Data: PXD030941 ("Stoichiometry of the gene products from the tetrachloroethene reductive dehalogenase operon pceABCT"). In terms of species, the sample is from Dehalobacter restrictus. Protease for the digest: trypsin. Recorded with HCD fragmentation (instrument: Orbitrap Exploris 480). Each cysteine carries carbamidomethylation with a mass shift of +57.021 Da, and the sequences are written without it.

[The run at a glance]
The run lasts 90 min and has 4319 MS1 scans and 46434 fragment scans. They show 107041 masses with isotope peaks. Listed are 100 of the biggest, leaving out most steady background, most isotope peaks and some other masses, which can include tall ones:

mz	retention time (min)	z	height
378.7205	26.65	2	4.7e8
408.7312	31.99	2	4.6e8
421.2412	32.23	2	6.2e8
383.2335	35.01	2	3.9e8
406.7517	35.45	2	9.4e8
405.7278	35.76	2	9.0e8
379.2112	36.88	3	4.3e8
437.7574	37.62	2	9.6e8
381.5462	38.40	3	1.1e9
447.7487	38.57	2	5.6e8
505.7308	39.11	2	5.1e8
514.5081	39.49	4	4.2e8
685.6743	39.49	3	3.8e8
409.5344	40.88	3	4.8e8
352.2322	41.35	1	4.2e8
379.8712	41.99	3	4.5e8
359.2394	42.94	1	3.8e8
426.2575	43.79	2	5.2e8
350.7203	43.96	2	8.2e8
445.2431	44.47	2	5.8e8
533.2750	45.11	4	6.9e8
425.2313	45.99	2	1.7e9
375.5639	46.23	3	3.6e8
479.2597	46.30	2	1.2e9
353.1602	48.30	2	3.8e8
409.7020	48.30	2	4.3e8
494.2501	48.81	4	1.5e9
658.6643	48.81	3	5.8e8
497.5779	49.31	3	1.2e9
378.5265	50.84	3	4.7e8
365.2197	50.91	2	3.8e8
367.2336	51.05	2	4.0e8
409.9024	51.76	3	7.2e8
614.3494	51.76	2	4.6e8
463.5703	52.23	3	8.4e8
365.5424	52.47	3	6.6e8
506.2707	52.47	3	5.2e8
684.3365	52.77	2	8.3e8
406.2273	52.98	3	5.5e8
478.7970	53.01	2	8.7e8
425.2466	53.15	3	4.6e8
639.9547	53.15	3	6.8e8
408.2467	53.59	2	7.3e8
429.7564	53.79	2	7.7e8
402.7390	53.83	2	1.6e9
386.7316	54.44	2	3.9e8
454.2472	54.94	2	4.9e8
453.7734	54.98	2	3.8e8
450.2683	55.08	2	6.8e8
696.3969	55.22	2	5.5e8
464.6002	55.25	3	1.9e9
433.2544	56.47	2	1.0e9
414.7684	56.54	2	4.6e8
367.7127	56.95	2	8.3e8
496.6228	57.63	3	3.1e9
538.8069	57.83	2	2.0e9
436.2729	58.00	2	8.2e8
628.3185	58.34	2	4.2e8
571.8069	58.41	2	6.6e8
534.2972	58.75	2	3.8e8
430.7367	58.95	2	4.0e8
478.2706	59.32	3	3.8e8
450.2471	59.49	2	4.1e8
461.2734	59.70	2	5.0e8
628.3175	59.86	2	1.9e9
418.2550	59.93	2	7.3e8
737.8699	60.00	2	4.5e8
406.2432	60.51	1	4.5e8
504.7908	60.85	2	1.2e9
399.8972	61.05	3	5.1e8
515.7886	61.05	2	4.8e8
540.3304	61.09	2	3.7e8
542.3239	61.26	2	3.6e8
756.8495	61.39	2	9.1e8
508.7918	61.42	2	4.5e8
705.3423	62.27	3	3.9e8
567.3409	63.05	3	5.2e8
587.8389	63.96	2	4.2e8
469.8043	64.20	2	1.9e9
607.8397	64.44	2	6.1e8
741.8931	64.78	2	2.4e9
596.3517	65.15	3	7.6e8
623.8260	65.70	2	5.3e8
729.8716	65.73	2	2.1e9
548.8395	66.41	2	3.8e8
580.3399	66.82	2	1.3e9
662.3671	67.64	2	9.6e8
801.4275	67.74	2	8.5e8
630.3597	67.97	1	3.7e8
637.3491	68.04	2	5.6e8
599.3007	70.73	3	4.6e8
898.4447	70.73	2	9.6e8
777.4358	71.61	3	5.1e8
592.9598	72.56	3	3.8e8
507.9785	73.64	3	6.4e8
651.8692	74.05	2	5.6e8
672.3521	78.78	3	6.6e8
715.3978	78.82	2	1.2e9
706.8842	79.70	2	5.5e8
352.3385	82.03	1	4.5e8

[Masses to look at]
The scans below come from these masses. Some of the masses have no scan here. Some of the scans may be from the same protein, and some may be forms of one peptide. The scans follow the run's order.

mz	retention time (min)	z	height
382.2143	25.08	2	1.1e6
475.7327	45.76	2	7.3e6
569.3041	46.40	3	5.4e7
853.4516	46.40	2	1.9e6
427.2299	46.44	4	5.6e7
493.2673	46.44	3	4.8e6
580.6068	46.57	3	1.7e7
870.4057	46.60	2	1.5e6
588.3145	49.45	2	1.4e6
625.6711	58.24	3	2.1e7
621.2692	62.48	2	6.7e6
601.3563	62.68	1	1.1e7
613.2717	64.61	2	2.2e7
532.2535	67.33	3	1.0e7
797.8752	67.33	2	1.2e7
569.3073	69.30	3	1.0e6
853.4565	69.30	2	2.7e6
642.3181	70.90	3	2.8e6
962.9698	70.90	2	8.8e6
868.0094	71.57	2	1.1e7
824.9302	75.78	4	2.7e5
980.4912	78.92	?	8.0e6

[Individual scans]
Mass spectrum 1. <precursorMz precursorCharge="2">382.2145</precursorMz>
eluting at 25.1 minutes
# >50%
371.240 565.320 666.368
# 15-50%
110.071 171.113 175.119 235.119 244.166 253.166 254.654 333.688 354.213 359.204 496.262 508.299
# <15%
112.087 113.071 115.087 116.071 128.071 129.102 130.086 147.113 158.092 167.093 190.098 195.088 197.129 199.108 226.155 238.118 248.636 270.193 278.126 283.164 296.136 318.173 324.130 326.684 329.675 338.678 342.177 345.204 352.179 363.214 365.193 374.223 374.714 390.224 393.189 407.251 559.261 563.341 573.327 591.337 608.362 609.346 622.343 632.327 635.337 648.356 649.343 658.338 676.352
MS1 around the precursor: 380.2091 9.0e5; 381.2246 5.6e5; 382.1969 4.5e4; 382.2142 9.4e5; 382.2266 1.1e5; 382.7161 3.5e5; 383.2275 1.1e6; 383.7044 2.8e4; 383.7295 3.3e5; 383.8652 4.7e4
Ions assigned: y1 +R at 175.12, y3 +PV at 371.24, y4 +H at 508.30, y4(2+) at 254.65, y5 +G at 565.32, y5(2+) at 283.16, y6 +T at 666.37, y6(2+) at 333.69, b2 +PT at 199.11, b4 +GH at 393.19, y1-17 at 158.09, y3-17 at 354.21, y6-18 at 648.36, y6-17 at 649.34, b3-18 at 238.12, a2 at 171.11, a4 at 365.19, GH-28 internal at 167.09, GH internal at 195.09, PV internal at 197.13, HP internal at 235.12, TGH-18 internal at 278.13, TGH internal at 296.14, immonium H at 110.07, immonium R-17 at 112.09
Match: PTGHPVR (confidence 0.98)
From: Probable nitronate monooxygenase (fabK, A0A857DJP4)

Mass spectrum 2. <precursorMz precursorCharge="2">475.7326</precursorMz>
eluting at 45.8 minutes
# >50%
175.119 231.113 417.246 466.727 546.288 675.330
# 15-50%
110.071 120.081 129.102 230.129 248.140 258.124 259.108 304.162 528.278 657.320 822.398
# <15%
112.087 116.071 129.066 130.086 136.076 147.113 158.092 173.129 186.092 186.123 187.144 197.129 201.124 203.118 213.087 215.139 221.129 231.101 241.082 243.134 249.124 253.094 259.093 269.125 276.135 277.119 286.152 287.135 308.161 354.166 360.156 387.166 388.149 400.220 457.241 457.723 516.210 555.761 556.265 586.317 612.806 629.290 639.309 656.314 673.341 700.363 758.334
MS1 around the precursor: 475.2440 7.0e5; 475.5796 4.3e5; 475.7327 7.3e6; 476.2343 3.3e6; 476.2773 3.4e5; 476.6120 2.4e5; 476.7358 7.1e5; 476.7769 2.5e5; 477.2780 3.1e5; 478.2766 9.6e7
Ions assigned: y1 +R at 175.12, y2 +E at 304.16, y3 +L at 417.25, y4 +E at 546.29, y5 +E at 675.33, y6 +F at 822.40, b2 +QF at 276.14, y1-17 at 158.09, y2-18 at 286.15, y2-17 at 287.14, y3-17 at 400.22, y4-18 at 528.28, y5-18 at 657.32, b2-18 at 258.12, b2-17 at 259.11, b3-18 at 387.17, b3-17 at 388.15, b4-18 at 516.21, b5-18 at 629.29, b6-18 at 758.33, a2 at 248.14, precursor-18(2+) at 466.73, EL-28 internal at 215.14, EE-18 internal at 241.08, EL internal at 243.13, FE-28 internal at 249.12, EE internal at 259.09, FE internal at 277.12, immonium R-17 at 112.09, immonium F at 120.08
Match: QFEELER (confidence 0.99)
From: Probable nitronate monooxygenase (fabK, A0A857DJP4)

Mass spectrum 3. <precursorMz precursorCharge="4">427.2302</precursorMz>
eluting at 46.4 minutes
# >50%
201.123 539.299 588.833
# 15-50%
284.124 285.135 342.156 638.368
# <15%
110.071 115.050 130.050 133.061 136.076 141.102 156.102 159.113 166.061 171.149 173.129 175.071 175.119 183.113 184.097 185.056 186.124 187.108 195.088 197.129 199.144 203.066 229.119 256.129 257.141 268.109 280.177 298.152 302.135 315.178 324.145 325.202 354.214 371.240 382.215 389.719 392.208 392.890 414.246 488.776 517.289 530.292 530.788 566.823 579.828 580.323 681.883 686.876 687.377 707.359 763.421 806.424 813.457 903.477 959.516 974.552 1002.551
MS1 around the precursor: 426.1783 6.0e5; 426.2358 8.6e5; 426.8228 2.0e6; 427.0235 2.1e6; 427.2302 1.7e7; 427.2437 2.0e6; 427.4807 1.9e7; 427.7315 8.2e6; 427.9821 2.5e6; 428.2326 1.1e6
Ions assigned: y1 +R at 175.12, y3 +PV at 371.24, y3(2+) at 186.12, y7 at 763.42, y7(2+) at 382.22, y9(2+) +GR at 488.78, y10(2+) +T at 539.30, y11(2+) +V at 588.83, y11(3+) at 392.89, y12(2+) +V at 638.37, y13(2+) +S at 681.88, b2 +DI at 229.12, y3-17 at 354.21, y9-17 at 959.52, y10-18(2+) at 530.29, y10-17(2+) at 530.79, y11-18(2+) at 579.83, y11-17(2+) at 580.32, a2 at 201.12, SV-28 internal at 159.11, VV-28 internal at 171.15, DS-28 internal at 175.07, DS-18 internal at 185.06, SV internal at 187.11, GH internal at 195.09, PV internal at 197.13, VV internal at 199.14, DS internal at 203.07, PTG internal at 256.13, DSV-18 internal at 284.12, DSV internal at 302.14, TGR internal at 315.18, VTGR internal at 414.25, immonium H at 110.07
Match: DIDSVVTGRPTGHPVR (confidence 0.99)
From: Probable nitronate monooxygenase (fabK, A0A857DJP4)

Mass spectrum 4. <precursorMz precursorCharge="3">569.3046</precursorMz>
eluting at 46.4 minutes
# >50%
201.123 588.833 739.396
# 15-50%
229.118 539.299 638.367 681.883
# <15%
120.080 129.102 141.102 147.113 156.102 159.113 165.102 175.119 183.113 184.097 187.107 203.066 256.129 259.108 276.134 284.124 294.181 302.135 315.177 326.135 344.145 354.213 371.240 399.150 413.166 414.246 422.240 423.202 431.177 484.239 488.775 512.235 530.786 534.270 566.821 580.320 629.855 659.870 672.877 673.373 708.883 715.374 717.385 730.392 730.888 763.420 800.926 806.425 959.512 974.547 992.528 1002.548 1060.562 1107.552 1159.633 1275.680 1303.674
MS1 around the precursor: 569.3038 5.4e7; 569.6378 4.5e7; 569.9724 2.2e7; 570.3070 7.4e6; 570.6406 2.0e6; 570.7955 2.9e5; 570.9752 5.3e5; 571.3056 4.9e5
Same neutral mass as scan 3, in a different charge state and at about the same time. The peaks in common include that scan's y1, y3, y7, y9(2+), y10(2+), y11(2+), y12(2+) and y13(2+).
Ions assigned: y1 +R at 175.12, y3 +PV at 371.24, y7 at 763.42, y9(2+) +GR at 488.78, y10(2+) +T at 539.30, y11(2+) +V at 588.83, y12(2+) +V at 638.37, y13(2+) +S at 681.88, y14(2+) +D at 739.40, b2 +DI at 229.12, b3 +D at 344.15, b4 +S at 431.18, y3-17 at 354.21, y9-17 at 959.51, y10-17 at 1060.56, y10-17(2+) at 530.79, y11-17 at 1159.63, y11-17(2+) at 580.32, y12-17(2+) at 629.86, y13-18(2+) at 672.88, y13-17(2+) at 673.37, y14-18(2+) at 730.39, y14-17(2+) at 730.89, b3-18 at 326.14, b4-18 at 413.17, b5-18 at 512.24, a2 at 201.12, SV-28 internal at 159.11, SV internal at 187.11, DS internal at 203.07, PTG internal at 256.13, DSV-18 internal at 284.12, DSV internal at 302.14, TGR internal at 315.18, VTGR internal at 414.25
Match: DIDSVVTGRPTGHPVR (confidence 0.99)
From: Probable nitronate monooxygenase (fabK, A0A857DJP4)

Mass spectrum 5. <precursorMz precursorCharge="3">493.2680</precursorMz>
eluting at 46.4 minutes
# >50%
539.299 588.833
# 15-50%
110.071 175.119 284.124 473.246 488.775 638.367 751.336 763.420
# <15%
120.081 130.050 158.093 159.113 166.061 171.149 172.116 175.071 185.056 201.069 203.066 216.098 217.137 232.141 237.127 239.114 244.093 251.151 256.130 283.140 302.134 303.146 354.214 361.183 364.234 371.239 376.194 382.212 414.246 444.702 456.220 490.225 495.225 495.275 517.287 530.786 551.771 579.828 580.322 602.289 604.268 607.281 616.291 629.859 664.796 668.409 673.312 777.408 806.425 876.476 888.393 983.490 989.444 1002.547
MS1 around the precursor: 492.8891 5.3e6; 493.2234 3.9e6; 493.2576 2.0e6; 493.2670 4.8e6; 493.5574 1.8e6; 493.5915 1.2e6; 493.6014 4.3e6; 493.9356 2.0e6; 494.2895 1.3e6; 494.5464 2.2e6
Compared with scan 3, this peptide measures about 228.11 Da lighter. The two peak together, so the shorter may have broken off the longer in the ion source. The peaks in common include that scan's y1, y3, y7, y7(2+), y9(2+), y10(2+), y11(2+) and y12(2+).
Ions assigned: y1 +R at 175.12, y3 +PV at 371.24, y7 at 763.42, y7(2+) at 382.21, y9(2+) +GR at 488.78, y10(2+) +T at 539.30, y11(2+) +V at 588.83, y12(2+) +V at 638.37, b2 +DS at 203.07, b3 +V at 302.13, y1-17 at 158.09, y3-17 at 354.21, y10-17(2+) at 530.79, y11-18(2+) at 579.83, y11-17(2+) at 580.32, y12-17(2+) at 629.86, b2-18 at 185.06, b3-18 at 284.12, a2 at 175.07, PTG internal at 256.13, VTGR internal at 414.25, immonium H at 110.07
Match: DSVVTGRPTGHPVR (confidence 0.99)
From: Probable nitronate monooxygenase (fabK, A0A857DJP4)

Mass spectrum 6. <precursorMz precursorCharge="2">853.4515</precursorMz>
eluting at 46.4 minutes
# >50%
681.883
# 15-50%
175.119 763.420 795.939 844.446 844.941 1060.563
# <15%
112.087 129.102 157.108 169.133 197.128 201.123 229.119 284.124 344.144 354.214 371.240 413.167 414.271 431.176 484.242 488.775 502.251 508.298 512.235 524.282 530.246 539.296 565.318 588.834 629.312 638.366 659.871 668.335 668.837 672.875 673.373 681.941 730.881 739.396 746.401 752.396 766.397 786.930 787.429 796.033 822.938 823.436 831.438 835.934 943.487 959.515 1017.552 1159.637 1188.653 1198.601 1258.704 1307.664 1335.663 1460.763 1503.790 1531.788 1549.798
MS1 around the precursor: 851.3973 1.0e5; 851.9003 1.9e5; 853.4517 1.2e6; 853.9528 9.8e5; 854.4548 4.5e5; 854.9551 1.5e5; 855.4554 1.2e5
Same neutral mass as scan 3, in a different charge state and at about the same time. The peaks in common include that scan's y1, y3, y7, y9(2+), y10(2+), y11(2+), y12(2+) and y13(2+).
Ions assigned: y1 +R at 175.12, y3 +PV at 371.24, y4 +H at 508.30, y5 +G at 565.32, y7 +PT at 763.42, y9(2+) +GR at 488.78, y10(2+) +T at 539.30, y11(2+) +V at 588.83, y12(2+) +V at 638.37, y13(2+) +S at 681.88, y14(2+) +D at 739.40, y15(2+) +I at 795.94, b2 +DI at 229.12, b3 +D at 344.14, b4 +S at 431.18, b5 +V at 530.25, b6 +V at 629.31, b9 +TGR at 943.49, b12 +PTG at 1198.60, b13 +H at 1335.66, b13(2+) at 668.34, b15 +PV at 1531.79, b15(2+) at 766.40, y1-18 at 157.11, y3-17 at 354.21, y7-17 at 746.40, y9-17 at 959.52, y10-17 at 1060.56, y11-17 at 1159.64, y12-17 at 1258.70, y13-18(2+) at 672.88, y13-17(2+) at 673.37, y14-17 at 1460.76, y14-17(2+) at 730.88, y15-18(2+) at 786.93, y15-17(2+) at 787.43, b4-18 at 413.17, b5-18 at 512.24, a2 at 201.12, a5 at 502.25, a13 at 1307.66, a15 at 1503.79, precursor-18(2+) at 844.45, precursor-17(2+) at 844.94, PV-28 internal at 169.13, PV internal at 197.13, immonium R-17 at 112.09, b13(2+) isotope at 668.84
Match: DIDSVVTGRPTGHPVR (confidence 0.99)
From: Probable nitronate monooxygenase (fabK, A0A857DJP4)

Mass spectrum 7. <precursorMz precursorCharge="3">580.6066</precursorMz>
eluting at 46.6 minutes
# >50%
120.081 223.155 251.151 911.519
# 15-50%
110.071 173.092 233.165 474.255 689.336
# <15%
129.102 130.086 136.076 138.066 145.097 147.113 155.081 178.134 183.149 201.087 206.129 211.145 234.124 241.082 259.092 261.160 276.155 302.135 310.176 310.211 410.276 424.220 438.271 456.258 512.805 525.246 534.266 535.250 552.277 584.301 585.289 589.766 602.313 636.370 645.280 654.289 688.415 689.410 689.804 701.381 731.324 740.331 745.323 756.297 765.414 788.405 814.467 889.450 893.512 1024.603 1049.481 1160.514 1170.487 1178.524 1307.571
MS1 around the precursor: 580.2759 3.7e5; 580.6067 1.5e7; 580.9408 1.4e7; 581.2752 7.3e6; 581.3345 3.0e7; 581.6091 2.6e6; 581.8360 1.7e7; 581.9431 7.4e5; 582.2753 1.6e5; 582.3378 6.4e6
Ions assigned: y1 +K at 147.11, y2 +Y at 310.18, y3 +N at 424.22, y4 +Q at 552.28, y5 +H at 689.34, y6 +V at 788.41, y7 +T at 889.45, y8 +C at 1049.48, y8(2+) at 525.25, y9 +E at 1178.52, y9(2+) at 589.77, y10 +E at 1307.57, y10(2+) at 654.29, y11(2+) +A at 689.80, y12(2+) +T at 740.33, b2 +FL at 261.16, y1-18 at 129.10, y1-17 at 130.09, y4-18 at 534.27, y4-17 at 535.25, y9-18 at 1160.51, y10-18(2+) at 645.28, y12-18(2+) at 731.32, a2 at 233.17, TAE internal at 302.14, immonium H at 110.07, immonium F at 120.08, immonium Y at 136.08
Match: FLTAEECTVHQNYK (confidence 0.99)
From: Probable nitronate monooxygenase (fabK, A0A857DJP4)
Likely also present: HLPIVQPTEK, 2+, precursor 581.33. Ions: b2 at 251.15, y2 at 276.16, y4 at 474.26, y5 at 602.31, b6 at 688.42, y6 at 701.38, y7 at 814.47, y8 at 911.52, y9 at 1024.60

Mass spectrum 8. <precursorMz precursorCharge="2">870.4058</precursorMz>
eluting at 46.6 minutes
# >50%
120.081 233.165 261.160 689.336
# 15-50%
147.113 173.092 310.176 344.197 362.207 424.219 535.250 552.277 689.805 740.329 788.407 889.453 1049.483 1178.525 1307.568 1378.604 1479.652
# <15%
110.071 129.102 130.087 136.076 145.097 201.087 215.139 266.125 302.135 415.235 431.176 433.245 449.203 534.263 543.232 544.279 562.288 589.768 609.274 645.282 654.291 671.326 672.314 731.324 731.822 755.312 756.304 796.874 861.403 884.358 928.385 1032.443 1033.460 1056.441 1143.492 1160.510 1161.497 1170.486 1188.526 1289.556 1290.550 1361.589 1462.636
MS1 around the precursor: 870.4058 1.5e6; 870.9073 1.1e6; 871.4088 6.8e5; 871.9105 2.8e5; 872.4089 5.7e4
The same neutral mass as scan 7, at another charge and at about the same time. The peaks in common include scan 7's y7, y8, y9, y9(2+), y10, y10(2+), y11(2+) and y12(2+).
Ions assigned: y1 +K at 147.11, y2 +Y at 310.18, y3 +N at 424.22, y4 +Q at 552.28, y5 +H at 689.34, y6 +V at 788.41, y7 +T at 889.45, y8 +C at 1049.48, y9 +E at 1178.53, y9(2+) at 589.77, y10 +E at 1307.57, y10(2+) at 654.29, y11 +A at 1378.60, y11(2+) at 689.81, y12 +T at 1479.65, y12(2+) at 740.33, y13(2+) +L at 796.87, b2 +FL at 261.16, b3 +T at 362.21, b4 +A at 433.25, b5 +E at 562.29, b10 at 1188.53, y1-18 at 129.10, y1-17 at 130.09, y4-18 at 534.26, y4-17 at 535.25, y5-17 at 672.31, y9-18 at 1160.51, y9-17 at 1161.50, y10-18 at 1289.56, y10-17 at 1290.55, y10-18(2+) at 645.28, y11-17 at 1361.59, y12-17 at 1462.64, y12-18(2+) at 731.32, y12-17(2+) at 731.82, b3-18 at 344.20, b4-18 at 415.24, b5-18 at 544.28, b9-18 at 1033.46, a2 at 233.17, precursor-18(2+) at 861.40, TA-28 internal at 145.10, TA internal at 173.09, AE internal at 201.09, LT internal at 215.14, HQ internal at 266.13, TAE internal at 302.14, TAEE internal at 431.18, HQNY internal at 543.23, immonium H at 110.07, immonium F at 120.08, immonium Y at 136.08
Match: FLTAEECTVHQNYK (confidence 0.99)
From: Probable nitronate monooxygenase (fabK, A0A857DJP4)

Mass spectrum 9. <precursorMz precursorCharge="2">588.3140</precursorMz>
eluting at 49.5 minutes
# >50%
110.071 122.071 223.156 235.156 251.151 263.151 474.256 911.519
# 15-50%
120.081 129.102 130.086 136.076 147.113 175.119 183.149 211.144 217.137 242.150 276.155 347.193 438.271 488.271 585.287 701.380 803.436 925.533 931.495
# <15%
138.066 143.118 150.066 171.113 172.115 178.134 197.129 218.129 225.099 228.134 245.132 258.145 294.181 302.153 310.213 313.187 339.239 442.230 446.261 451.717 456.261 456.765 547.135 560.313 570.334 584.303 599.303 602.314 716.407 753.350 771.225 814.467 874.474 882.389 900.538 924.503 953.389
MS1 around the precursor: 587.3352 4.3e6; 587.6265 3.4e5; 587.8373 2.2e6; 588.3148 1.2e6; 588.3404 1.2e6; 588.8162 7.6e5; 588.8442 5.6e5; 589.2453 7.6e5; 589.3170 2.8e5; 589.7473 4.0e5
Ions assigned: y1 +R at 175.12, y5 at 560.31, y7 +GV at 716.41, y8 +S at 803.44, y9 +A at 874.47, y10 +G at 931.50, b2 +ML at 245.13, b3 +G at 302.15, a2 at 217.14
Match: MLGASGVQVGTR (confidence 0.90)
From: Probable nitronate monooxygenase (fabK, A0A857DJP4)

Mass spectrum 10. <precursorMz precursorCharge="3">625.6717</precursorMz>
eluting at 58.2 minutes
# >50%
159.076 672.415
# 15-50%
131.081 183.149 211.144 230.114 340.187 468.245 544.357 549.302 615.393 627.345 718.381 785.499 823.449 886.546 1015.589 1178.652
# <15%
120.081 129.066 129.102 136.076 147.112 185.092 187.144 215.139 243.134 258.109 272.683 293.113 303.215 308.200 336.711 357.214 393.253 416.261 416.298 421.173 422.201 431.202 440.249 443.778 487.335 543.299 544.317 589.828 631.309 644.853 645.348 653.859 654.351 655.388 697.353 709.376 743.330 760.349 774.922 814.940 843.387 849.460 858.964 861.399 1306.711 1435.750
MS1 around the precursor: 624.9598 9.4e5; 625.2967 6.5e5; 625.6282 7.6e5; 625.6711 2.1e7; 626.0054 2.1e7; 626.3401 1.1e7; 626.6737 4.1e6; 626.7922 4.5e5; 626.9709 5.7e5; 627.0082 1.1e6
Ions assigned: y1 +K at 147.11, y2 +R at 303.22, y3 +L at 416.30, y4 +A at 487.34, y5 +G at 544.36, y5(2+) at 272.68, y6 +A at 615.39, y6(2+) at 308.20, y7 +G at 672.42, y7(2+) at 336.71, y8 +L at 785.50, y8(2+) at 393.25, y9 +T at 886.55, y9(2+) at 443.78, y10 +E at 1015.59, y11 +Y at 1178.65, y11(2+) at 589.83, y12 +Q at 1306.71, y12(2+) at 653.86, y13 +E at 1435.75, y13(2+) at 718.38, y14(2+) +L at 774.92, y15(2+) +P at 823.45, y15(3+) at 549.30, y16(2+) +A at 858.96, b2 +TG at 159.08, b3 +A at 230.11, b5 +PL at 440.25, b7 +EQ at 697.35, y1-18 at 129.10, y7-17 at 655.39, y12-18(2+) at 644.85, y12-17(2+) at 645.35, y13-18(2+) at 709.38, y15-17(2+) at 814.94, b8-17 at 843.39, a2 at 131.08, GA internal at 129.07, PL-28 internal at 183.15, TL-28 internal at 187.14, PL internal at 211.14, TL internal at 215.14, LE internal at 243.13, EQ internal at 258.11, YE internal at 293.11, PLE internal at 340.19, EQY internal at 421.17, PLEQ internal at 468.25, PLEQY internal at 631.31, PLEQYE internal at 760.35, immonium Y at 136.08
Match: TGAPLEQYETLGAGALRK (confidence 0.99)
From: Probable nitronate monooxygenase (fabK, A0A857DJP4)

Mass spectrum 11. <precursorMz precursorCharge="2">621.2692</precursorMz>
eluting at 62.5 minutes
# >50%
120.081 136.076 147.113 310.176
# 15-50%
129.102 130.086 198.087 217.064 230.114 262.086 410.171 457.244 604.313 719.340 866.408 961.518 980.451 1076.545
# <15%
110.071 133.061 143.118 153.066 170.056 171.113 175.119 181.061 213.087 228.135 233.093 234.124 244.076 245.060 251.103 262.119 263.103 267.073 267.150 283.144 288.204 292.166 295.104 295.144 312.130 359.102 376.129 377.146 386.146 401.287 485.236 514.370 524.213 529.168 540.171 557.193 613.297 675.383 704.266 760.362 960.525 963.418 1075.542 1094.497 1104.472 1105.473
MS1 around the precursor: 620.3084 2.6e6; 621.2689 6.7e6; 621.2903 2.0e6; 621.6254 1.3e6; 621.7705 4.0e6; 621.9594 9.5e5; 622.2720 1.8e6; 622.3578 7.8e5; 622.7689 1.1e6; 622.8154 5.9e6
Ions assigned: y1 +K at 147.11, y2 +Y at 310.18, y3 +F at 457.24, y4 +F at 604.31, y5 +D at 719.34, y6 +F at 866.41, y7 +N at 980.45, y8 +N at 1094.50, b2 +M[Oxidation]N at 262.09, b3 +N at 376.13, y1-18 at 129.10, y1-17 at 130.09, y2-18 at 292.17, y7-17 at 963.42, b2-64 at 198.09, b2-18 at 244.08, b2-17 at 245.06, b3-64 at 312.13, b3-17 at 359.10, NF-28 internal at 234.12, NF internal at 262.12, FD internal at 263.10, FF-28 internal at 267.15, FF internal at 295.14, NFD internal at 377.15, FDF internal at 410.17, NFDF internal at 524.21, immonium F at 120.08, immonium Y at 136.08
Match: M[Oxidation]NNFDFFYK (confidence 0.99)
From: Probable nitronate monooxygenase (fabK, A0A857DJP4)

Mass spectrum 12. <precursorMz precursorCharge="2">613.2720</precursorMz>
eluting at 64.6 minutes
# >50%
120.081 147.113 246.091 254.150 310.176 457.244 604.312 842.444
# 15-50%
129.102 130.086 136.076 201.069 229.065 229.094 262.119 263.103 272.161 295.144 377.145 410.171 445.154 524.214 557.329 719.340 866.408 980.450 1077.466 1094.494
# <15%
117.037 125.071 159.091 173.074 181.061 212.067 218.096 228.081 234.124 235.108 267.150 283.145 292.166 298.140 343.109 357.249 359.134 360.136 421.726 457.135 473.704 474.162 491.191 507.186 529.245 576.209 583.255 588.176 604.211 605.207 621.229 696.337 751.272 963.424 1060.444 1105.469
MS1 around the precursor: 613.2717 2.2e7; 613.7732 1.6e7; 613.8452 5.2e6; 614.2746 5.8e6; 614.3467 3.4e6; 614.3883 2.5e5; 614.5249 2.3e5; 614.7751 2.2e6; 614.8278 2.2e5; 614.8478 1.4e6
Against scan 11, the neutral mass is about 15.99 Da lighter. Recurring here: scan 11's y1, y2, y3, y4, y5, y6, y7 and y8. Moved by the same mass: scan 11's b2 to 246.09, b3 to 360.14.
Ions assigned: y1 +K at 147.11, y2 +Y at 310.18, y3 +F at 457.24, y4 +F at 604.31, y5 +D at 719.34, y6 +F at 866.41, y7 +N at 980.45, y8 +N at 1094.49, b2 +MN at 246.09, b3 +N at 360.14, y1-18 at 129.10, y1-17 at 130.09, y2-18 at 292.17, y7-17 at 963.42, y8-17 at 1077.47, b2-18 at 228.08, b2-17 at 229.07, b3-17 at 343.11, b5-17 at 605.21, a2 at 218.10, NN internal at 229.09, NF-28 internal at 234.12, FD-28 internal at 235.11, NF internal at 262.12, FD internal at 263.10, FF-28 internal at 267.15, FF internal at 295.14, NFD internal at 377.15, FDF internal at 410.17, NNFD internal at 491.19, NFDF internal at 524.21, immonium F at 120.08, immonium Y at 136.08
Match: MNNFDFFYK (confidence 0.99)
From: Probable nitronate monooxygenase (fabK, A0A857DJP4)

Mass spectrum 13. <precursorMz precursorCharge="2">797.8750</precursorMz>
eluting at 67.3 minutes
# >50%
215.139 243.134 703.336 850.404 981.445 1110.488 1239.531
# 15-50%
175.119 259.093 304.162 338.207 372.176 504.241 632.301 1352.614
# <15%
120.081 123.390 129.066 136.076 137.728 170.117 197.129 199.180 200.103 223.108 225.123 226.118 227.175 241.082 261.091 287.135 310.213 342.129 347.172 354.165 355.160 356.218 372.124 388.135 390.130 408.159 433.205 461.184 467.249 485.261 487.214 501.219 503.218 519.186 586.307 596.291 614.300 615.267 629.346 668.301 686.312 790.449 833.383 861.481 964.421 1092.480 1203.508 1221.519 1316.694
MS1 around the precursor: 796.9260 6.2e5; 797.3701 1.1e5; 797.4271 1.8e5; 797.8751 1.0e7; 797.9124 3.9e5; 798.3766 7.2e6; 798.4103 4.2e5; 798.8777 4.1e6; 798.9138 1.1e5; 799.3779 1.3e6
Ions assigned: y1 +R at 175.12, y2 +E at 304.16, y3 +E at 433.21, y4 +A at 504.24, y5 +Q at 632.30, y6 +A at 703.34, y7 +F at 850.40, y8 +M at 981.45, y9 +E at 1110.49, y10 +E at 1239.53, y11 +I at 1352.61, b2 +EI at 243.13, b3 +I at 356.22, b4 +E at 485.26, b5 +E at 614.30, y2-17 at 287.14, y4-17 at 487.21, y5-17 at 615.27, y6-17 at 686.31, y7-17 at 833.38, y8-17 at 964.42, y9-18 at 1092.48, y10-18 at 1221.52, y11-17(2+) at 668.30, b2-18 at 225.12, b3-18 at 338.21, b4-18 at 467.25, b5-18 at 596.29, a2 at 215.14, a5 at 586.31, II-28 internal at 199.18, AQ internal at 200.10, II internal at 227.18, EE-18 internal at 241.08, EE internal at 259.09, EM internal at 261.09, FAQ internal at 347.17, IEE-18 internal at 354.17, EEM-18 internal at 372.12, IEE internal at 372.18, EEM internal at 390.13, EMF internal at 408.16, IEEM internal at 503.22, immonium F at 120.08
Match: EIIEEMFAQAEER (confidence 0.99)
From: Probable nitronate monooxygenase (fabK, A0A857DJP4)

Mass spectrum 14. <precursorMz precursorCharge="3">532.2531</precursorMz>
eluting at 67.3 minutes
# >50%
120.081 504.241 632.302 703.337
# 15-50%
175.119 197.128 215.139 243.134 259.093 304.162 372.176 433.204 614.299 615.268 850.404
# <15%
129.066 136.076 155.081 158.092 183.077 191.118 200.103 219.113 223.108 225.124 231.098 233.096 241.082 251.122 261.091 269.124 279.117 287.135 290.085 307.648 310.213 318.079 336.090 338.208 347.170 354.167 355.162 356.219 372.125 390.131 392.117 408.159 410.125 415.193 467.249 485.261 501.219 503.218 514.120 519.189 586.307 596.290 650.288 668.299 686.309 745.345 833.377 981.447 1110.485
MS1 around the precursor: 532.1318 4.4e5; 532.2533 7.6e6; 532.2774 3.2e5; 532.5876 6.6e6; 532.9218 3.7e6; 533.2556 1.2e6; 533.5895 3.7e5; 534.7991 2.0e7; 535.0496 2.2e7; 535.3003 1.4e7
The same neutral mass as scan 13, at another charge and at about the same time. The peaks in common include scan 13's y2, y3, y4, y5, y6, y7, y8 and y9.
Ions assigned: y1 +R at 175.12, y2 +E at 304.16, y3 +E at 433.20, y4 +A at 504.24, y5 +Q at 632.30, y6 +A at 703.34, y7 +F at 850.40, y8 +M at 981.45, y9 +E at 1110.49, b2 +EI at 243.13, b3 +I at 356.22, b4 +E at 485.26, b5 +E at 614.30, b6 +M at 745.35, y1-17 at 158.09, y2-17 at 287.14, y3-18 at 415.19, y5-17 at 615.27, y5-18(2+) at 307.65, y6-17 at 686.31, y7-17 at 833.38, y11-17(2+) at 668.30, b2-18 at 225.12, b3-18 at 338.21, b4-18 at 467.25, b5-18 at 596.29, a2 at 215.14, a5 at 586.31, FA-28 internal at 191.12, AQ internal at 200.10, FA internal at 219.11, EE-28 internal at 231.10, EM-28 internal at 233.10, EE-18 internal at 241.08, MF-28 internal at 251.12, EE internal at 259.09, EM internal at 261.09, MF internal at 279.12, FAQ internal at 347.17, IEE-18 internal at 354.17, EEM-18 internal at 372.13, IEE internal at 372.18, EEM internal at 390.13, EMF internal at 408.16, IEEM internal at 503.22, immonium F at 120.08
Match: EIIEEMFAQAEER (confidence 0.99)
From: Probable nitronate monooxygenase (fabK, A0A857DJP4)

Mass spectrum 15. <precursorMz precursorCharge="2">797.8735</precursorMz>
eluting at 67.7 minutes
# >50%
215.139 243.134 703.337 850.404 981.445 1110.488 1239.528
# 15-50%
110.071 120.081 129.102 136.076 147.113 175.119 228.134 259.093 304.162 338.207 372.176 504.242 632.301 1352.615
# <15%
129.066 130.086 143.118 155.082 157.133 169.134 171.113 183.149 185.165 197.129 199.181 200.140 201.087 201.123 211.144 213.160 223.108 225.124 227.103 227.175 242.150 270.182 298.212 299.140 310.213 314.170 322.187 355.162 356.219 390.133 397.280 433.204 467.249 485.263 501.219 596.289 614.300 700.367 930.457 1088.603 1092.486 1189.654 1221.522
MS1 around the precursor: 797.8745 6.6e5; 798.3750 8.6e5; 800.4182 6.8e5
Same precursor as scan 13 and at about the same time. Recurring here: scan 13's y4, y5, y6, y7, y8, y9, y10 and y11.
Ions assigned: y1 +R at 175.12, y2 +E at 304.16, y3 +E at 433.20, y4 +A at 504.24, y5 +Q at 632.30, y6 +A at 703.34, y7 +F at 850.40, y8 +M at 981.45, y9 +E at 1110.49, y10 +E at 1239.53, y11 +I at 1352.62, b2 +EI at 243.13, b3 +I at 356.22, b4 +E at 485.26, b5 +E at 614.30, y9-18 at 1092.49, y10-18 at 1221.52, b2-18 at 225.12, b3-18 at 338.21, b4-18 at 467.25, b5-18 at 596.29, a2 at 215.14, II-28 internal at 199.18, AE internal at 201.09, II internal at 227.18, EE internal at 259.09, IEE internal at 372.18, EEM internal at 390.13, immonium F at 120.08
Match: EIIEEMFAQAEER (confidence 0.99)
From: Probable nitronate monooxygenase (fabK, A0A857DJP4)

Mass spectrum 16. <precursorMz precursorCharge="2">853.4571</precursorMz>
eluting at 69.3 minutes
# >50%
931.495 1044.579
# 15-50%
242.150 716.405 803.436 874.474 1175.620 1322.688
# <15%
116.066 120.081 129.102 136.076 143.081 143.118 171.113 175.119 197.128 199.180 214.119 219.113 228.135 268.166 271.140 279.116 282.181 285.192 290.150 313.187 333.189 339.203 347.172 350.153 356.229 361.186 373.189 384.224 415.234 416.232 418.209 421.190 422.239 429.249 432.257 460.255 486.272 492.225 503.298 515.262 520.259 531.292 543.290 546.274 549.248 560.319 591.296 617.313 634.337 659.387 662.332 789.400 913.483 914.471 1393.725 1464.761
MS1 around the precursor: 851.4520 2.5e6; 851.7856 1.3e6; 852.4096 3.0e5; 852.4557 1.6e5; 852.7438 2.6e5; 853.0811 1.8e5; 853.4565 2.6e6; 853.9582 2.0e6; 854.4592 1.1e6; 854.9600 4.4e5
Against scan 9, this peptide measures about 530.29 Da heavier. The peaks in common include scan 9's y1, y5, y7, y8, y9 and y10.
Ions assigned: y1 +R at 175.12, y3 +GT at 333.19, y4 +V at 432.26, y5 +Q at 560.32, y6 +V at 659.39, y7 +G at 716.41, y8 +S at 803.44, y9 +A at 874.47, y10 +G at 931.50, y11 +L at 1044.58, y12 +M at 1175.62, y13 +F at 1322.69, y14 +A at 1393.73, y15 +A at 1464.76, b2 +GI at 171.11, b3 +A at 242.15, b4 +A at 313.19, b5 +A at 384.22, b6 +F at 531.29, b7 +M at 662.33, y4-17 at 415.23, y5-17 at 543.29, y10-18 at 913.48, y10-17 at 914.47, a2 at 143.12, a4 at 285.19, a5 at 356.23, a6 at 503.30, a7 at 634.34, AA internal at 143.08, AAA internal at 214.12, AF internal at 219.11, VQ internal at 228.14, FM internal at 279.12, AAF internal at 290.15, AFM internal at 350.15, AAAF internal at 361.19, MLGA internal at 373.19, AAFM internal at 421.19, immonium F at 120.08
Match: GIAAAFMLGASGVQVGTR (confidence 0.99)
From: Probable nitronate monooxygenase (fabK, A0A857DJP4)

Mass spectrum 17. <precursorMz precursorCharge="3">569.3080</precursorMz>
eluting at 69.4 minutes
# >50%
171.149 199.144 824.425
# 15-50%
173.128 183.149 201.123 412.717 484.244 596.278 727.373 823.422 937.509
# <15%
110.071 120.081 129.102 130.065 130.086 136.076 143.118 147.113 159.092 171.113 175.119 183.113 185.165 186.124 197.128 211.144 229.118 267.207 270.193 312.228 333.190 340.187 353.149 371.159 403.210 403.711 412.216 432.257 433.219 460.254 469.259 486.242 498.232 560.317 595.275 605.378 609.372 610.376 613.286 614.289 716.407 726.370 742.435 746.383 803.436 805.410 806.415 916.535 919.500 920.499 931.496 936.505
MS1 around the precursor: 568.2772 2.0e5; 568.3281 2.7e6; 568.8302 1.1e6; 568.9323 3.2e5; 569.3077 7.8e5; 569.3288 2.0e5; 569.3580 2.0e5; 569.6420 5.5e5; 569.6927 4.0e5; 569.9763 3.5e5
The same neutral mass as scan 16, at another charge and at about the same time. The peaks in common include scan 16's b2, y1, y3, y4, y5, y7, y8 and y10.
Ions assigned: y1 +R at 175.12, y3 +GT at 333.19, y4 +V at 432.26, y5 +Q at 560.32, y7 +GV at 716.41, y8 +S at 803.44, y10 +GA at 931.50, b2 +GI at 171.11, a2 at 143.12, immonium F at 120.08
Match: GIAAAFMLGASGVQVGTR (confidence 0.90)
From: Probable nitronate monooxygenase (fabK, A0A857DJP4)

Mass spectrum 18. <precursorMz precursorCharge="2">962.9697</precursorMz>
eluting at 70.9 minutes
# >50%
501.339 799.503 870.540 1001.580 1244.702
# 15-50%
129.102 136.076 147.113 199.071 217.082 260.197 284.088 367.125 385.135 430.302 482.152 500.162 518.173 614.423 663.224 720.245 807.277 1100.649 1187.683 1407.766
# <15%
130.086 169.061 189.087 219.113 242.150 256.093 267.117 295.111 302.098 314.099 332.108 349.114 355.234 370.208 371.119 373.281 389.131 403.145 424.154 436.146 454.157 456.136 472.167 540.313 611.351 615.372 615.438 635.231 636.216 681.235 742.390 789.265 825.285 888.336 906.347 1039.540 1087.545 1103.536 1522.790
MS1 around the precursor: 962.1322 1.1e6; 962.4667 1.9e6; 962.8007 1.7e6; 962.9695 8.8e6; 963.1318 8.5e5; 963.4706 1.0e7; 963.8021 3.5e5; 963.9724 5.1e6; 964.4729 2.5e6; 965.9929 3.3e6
Ions assigned: y1 +K at 147.11, y2 +I at 260.20, y3 +L at 373.28, y4 +G at 430.30, y5 +A at 501.34, y6 +I at 614.42, y8 +GQ at 799.50, y9 +A at 870.54, y10 +M at 1001.58, y11 +V at 1100.65, y12 +S at 1187.68, y13 +G at 1244.70, y14 +Y at 1407.77, y15 +D at 1522.79, b3 +EGD at 302.10, b4 +T at 403.15, b5 +D at 518.17, b6 +Y at 681.24, b8 +GS at 825.29, y1-18 at 129.10, y1-17 at 130.09, b2-18 at 169.06, b3-18 at 284.09, b4-18 at 385.14, b5-18 at 500.16, b6-18 at 663.22, b7-18 at 720.25, b8-18 at 807.28, b9-18 at 906.35, DT-28 internal at 189.09, DT-18 internal at 199.07, DT internal at 217.08, QI internal at 242.15, DTD-18 internal at 314.10, DTD internal at 332.11, IAGL internal at 355.23, AGQI internal at 370.21, GDTD internal at 389.13, immonium Y at 136.08
Match: EGDTDYGSVMAGQIAGLIK (confidence 0.99)
From: Probable nitronate monooxygenase (fabK, A0A857DJP4)

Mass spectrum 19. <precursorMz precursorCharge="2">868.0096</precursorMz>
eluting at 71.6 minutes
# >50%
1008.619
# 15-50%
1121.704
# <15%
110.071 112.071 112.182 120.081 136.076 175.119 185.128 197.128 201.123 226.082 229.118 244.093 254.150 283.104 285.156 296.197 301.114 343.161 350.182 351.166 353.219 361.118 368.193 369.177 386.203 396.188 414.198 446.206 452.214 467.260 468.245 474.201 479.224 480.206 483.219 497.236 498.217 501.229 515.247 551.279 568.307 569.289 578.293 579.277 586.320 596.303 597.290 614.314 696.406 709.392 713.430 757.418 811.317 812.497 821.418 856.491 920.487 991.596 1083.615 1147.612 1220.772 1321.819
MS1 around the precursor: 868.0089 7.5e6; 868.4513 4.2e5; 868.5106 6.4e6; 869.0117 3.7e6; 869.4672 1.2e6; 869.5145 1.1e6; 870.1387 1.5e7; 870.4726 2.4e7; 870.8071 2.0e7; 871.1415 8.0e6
Ions assigned: y1 +R at 175.12, y7 at 713.43, y8 +V at 812.50, y10 +PV at 1008.62, y11 +I at 1121.70, y12 +V at 1220.77, y13 +T at 1321.82, b2 +EN at 244.09, b3 +G at 301.11, b4 +I at 414.20, b5 +T at 515.25, b6 +V at 614.31, y7-17 at 696.41, y10-17 at 991.60, b2-18 at 226.08, b3-18 at 283.10, b4-18 at 396.19, b5-18 at 497.24, b5-17 at 498.22, b6-18 at 596.30, b6-17 at 597.29, b7-18 at 709.39, a4 at 386.20, a6 at 586.32, AL internal at 185.13, PV internal at 197.13, TV internal at 201.12, NGI internal at 285.16, PVV internal at 296.20
Match: ENGITVIPVVPSVALAR (confidence 0.99)
From: Probable nitronate monooxygenase (fabK, A0A857DJP4)

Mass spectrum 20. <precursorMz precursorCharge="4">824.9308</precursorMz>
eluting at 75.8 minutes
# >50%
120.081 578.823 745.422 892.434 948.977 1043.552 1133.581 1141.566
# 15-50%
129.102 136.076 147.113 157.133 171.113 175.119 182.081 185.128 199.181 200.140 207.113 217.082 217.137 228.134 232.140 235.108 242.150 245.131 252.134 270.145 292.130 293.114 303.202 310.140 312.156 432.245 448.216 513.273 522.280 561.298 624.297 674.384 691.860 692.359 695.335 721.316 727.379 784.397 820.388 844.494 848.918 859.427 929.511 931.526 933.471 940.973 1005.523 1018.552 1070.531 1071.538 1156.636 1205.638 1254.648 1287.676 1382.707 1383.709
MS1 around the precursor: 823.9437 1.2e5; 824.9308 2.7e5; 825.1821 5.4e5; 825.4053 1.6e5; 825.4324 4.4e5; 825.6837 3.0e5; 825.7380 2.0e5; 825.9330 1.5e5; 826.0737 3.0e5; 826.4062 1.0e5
Ions assigned: y1 +K at 147.11, y3 +GV at 303.20, y4 +E at 432.25, y6 +CE at 721.32, y7 +V at 820.39, y8 +L at 933.47, y9 +H at 1070.53, y10 +A at 1141.57, y11 +I at 1254.65, y13 +GA at 1382.71, y13(2+) at 691.86, y14(2+) +A at 727.38, y15(2+) +N at 784.40, y16(2+) +E at 848.92, y17(2+) +S at 892.43, y18(2+) +L at 948.98, y19(2+) +L at 1005.52, b2 +AL at 185.13, b9 at 929.51, b10 +N at 1043.55, b10(2+) at 522.28, b11 +I at 1156.64, b11(2+) at 578.82, b12 +M at 1287.68, y1-18 at 129.10, b10-18(2+) at 513.27, a2 at 157.13, NI-28 internal at 200.14, TD internal at 217.08, IM-28 internal at 217.14, NI internal at 228.13, GAI internal at 242.15, IM internal at 245.13, immonium F at 120.08, y13(2+) isotope at 692.36, y9 isotope at 1071.54, y13 isotope at 1383.71
Match: ALTDKPFGVNIMLLSENAGAIAHLVCEEGVK (confidence 0.99)
From: Probable nitronate monooxygenase (fabK, A0A857DJP4)

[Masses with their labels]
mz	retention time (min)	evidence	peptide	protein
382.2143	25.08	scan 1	PTGHPVR	fabK
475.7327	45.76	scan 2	QFEELER	fabK
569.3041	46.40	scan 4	DIDSVVTGRPTGHPVR	fabK
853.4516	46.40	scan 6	DIDSVVTGRPTGHPVR	fabK
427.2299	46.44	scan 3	DIDSVVTGRPTGHPVR	fabK
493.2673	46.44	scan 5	DSVVTGRPTGHPVR	fabK
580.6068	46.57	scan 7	FLTAEECTVHQNYK	fabK
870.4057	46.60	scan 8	FLTAEECTVHQNYK	fabK
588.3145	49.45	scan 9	MLGASGVQVGTR	fabK
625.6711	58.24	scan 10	TGAPLEQYETLGAGALRK	fabK
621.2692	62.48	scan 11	M[Oxidation]NNFDFFYK	fabK
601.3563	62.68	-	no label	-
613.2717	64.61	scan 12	MNNFDFFYK	fabK
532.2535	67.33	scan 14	EIIEEMFAQAEER	fabK
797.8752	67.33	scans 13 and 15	EIIEEMFAQAEER	fabK
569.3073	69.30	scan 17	GIAAAFMLGASGVQVGTR	fabK
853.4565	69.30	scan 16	GIAAAFMLGASGVQVGTR	fabK
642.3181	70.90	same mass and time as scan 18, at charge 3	EGDTDYGSVMAGQIAGLIK	fabK
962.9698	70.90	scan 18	EGDTDYGSVMAGQIAGLIK	fabK
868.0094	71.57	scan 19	ENGITVIPVVPSVALAR	fabK
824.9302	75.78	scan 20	ALTDKPFGVNIMLLSENAGAIAHLVCEEGVK	fabK
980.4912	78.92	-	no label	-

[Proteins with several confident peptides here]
- Scans 1, 2, 3, 4, 5, 6, 7, 8, 9, 10, 11, 12, 13, 14, 15, 16, 17, 18, 19 and 20: 13 peptides of Probable nitronate monooxygenase (fabK, A0A857DJP4). These scans cover residues 1-9, 61-91, 109-125, 177-208, 216-231, 240-264, 268-286 and 293-305 of its 316 residues.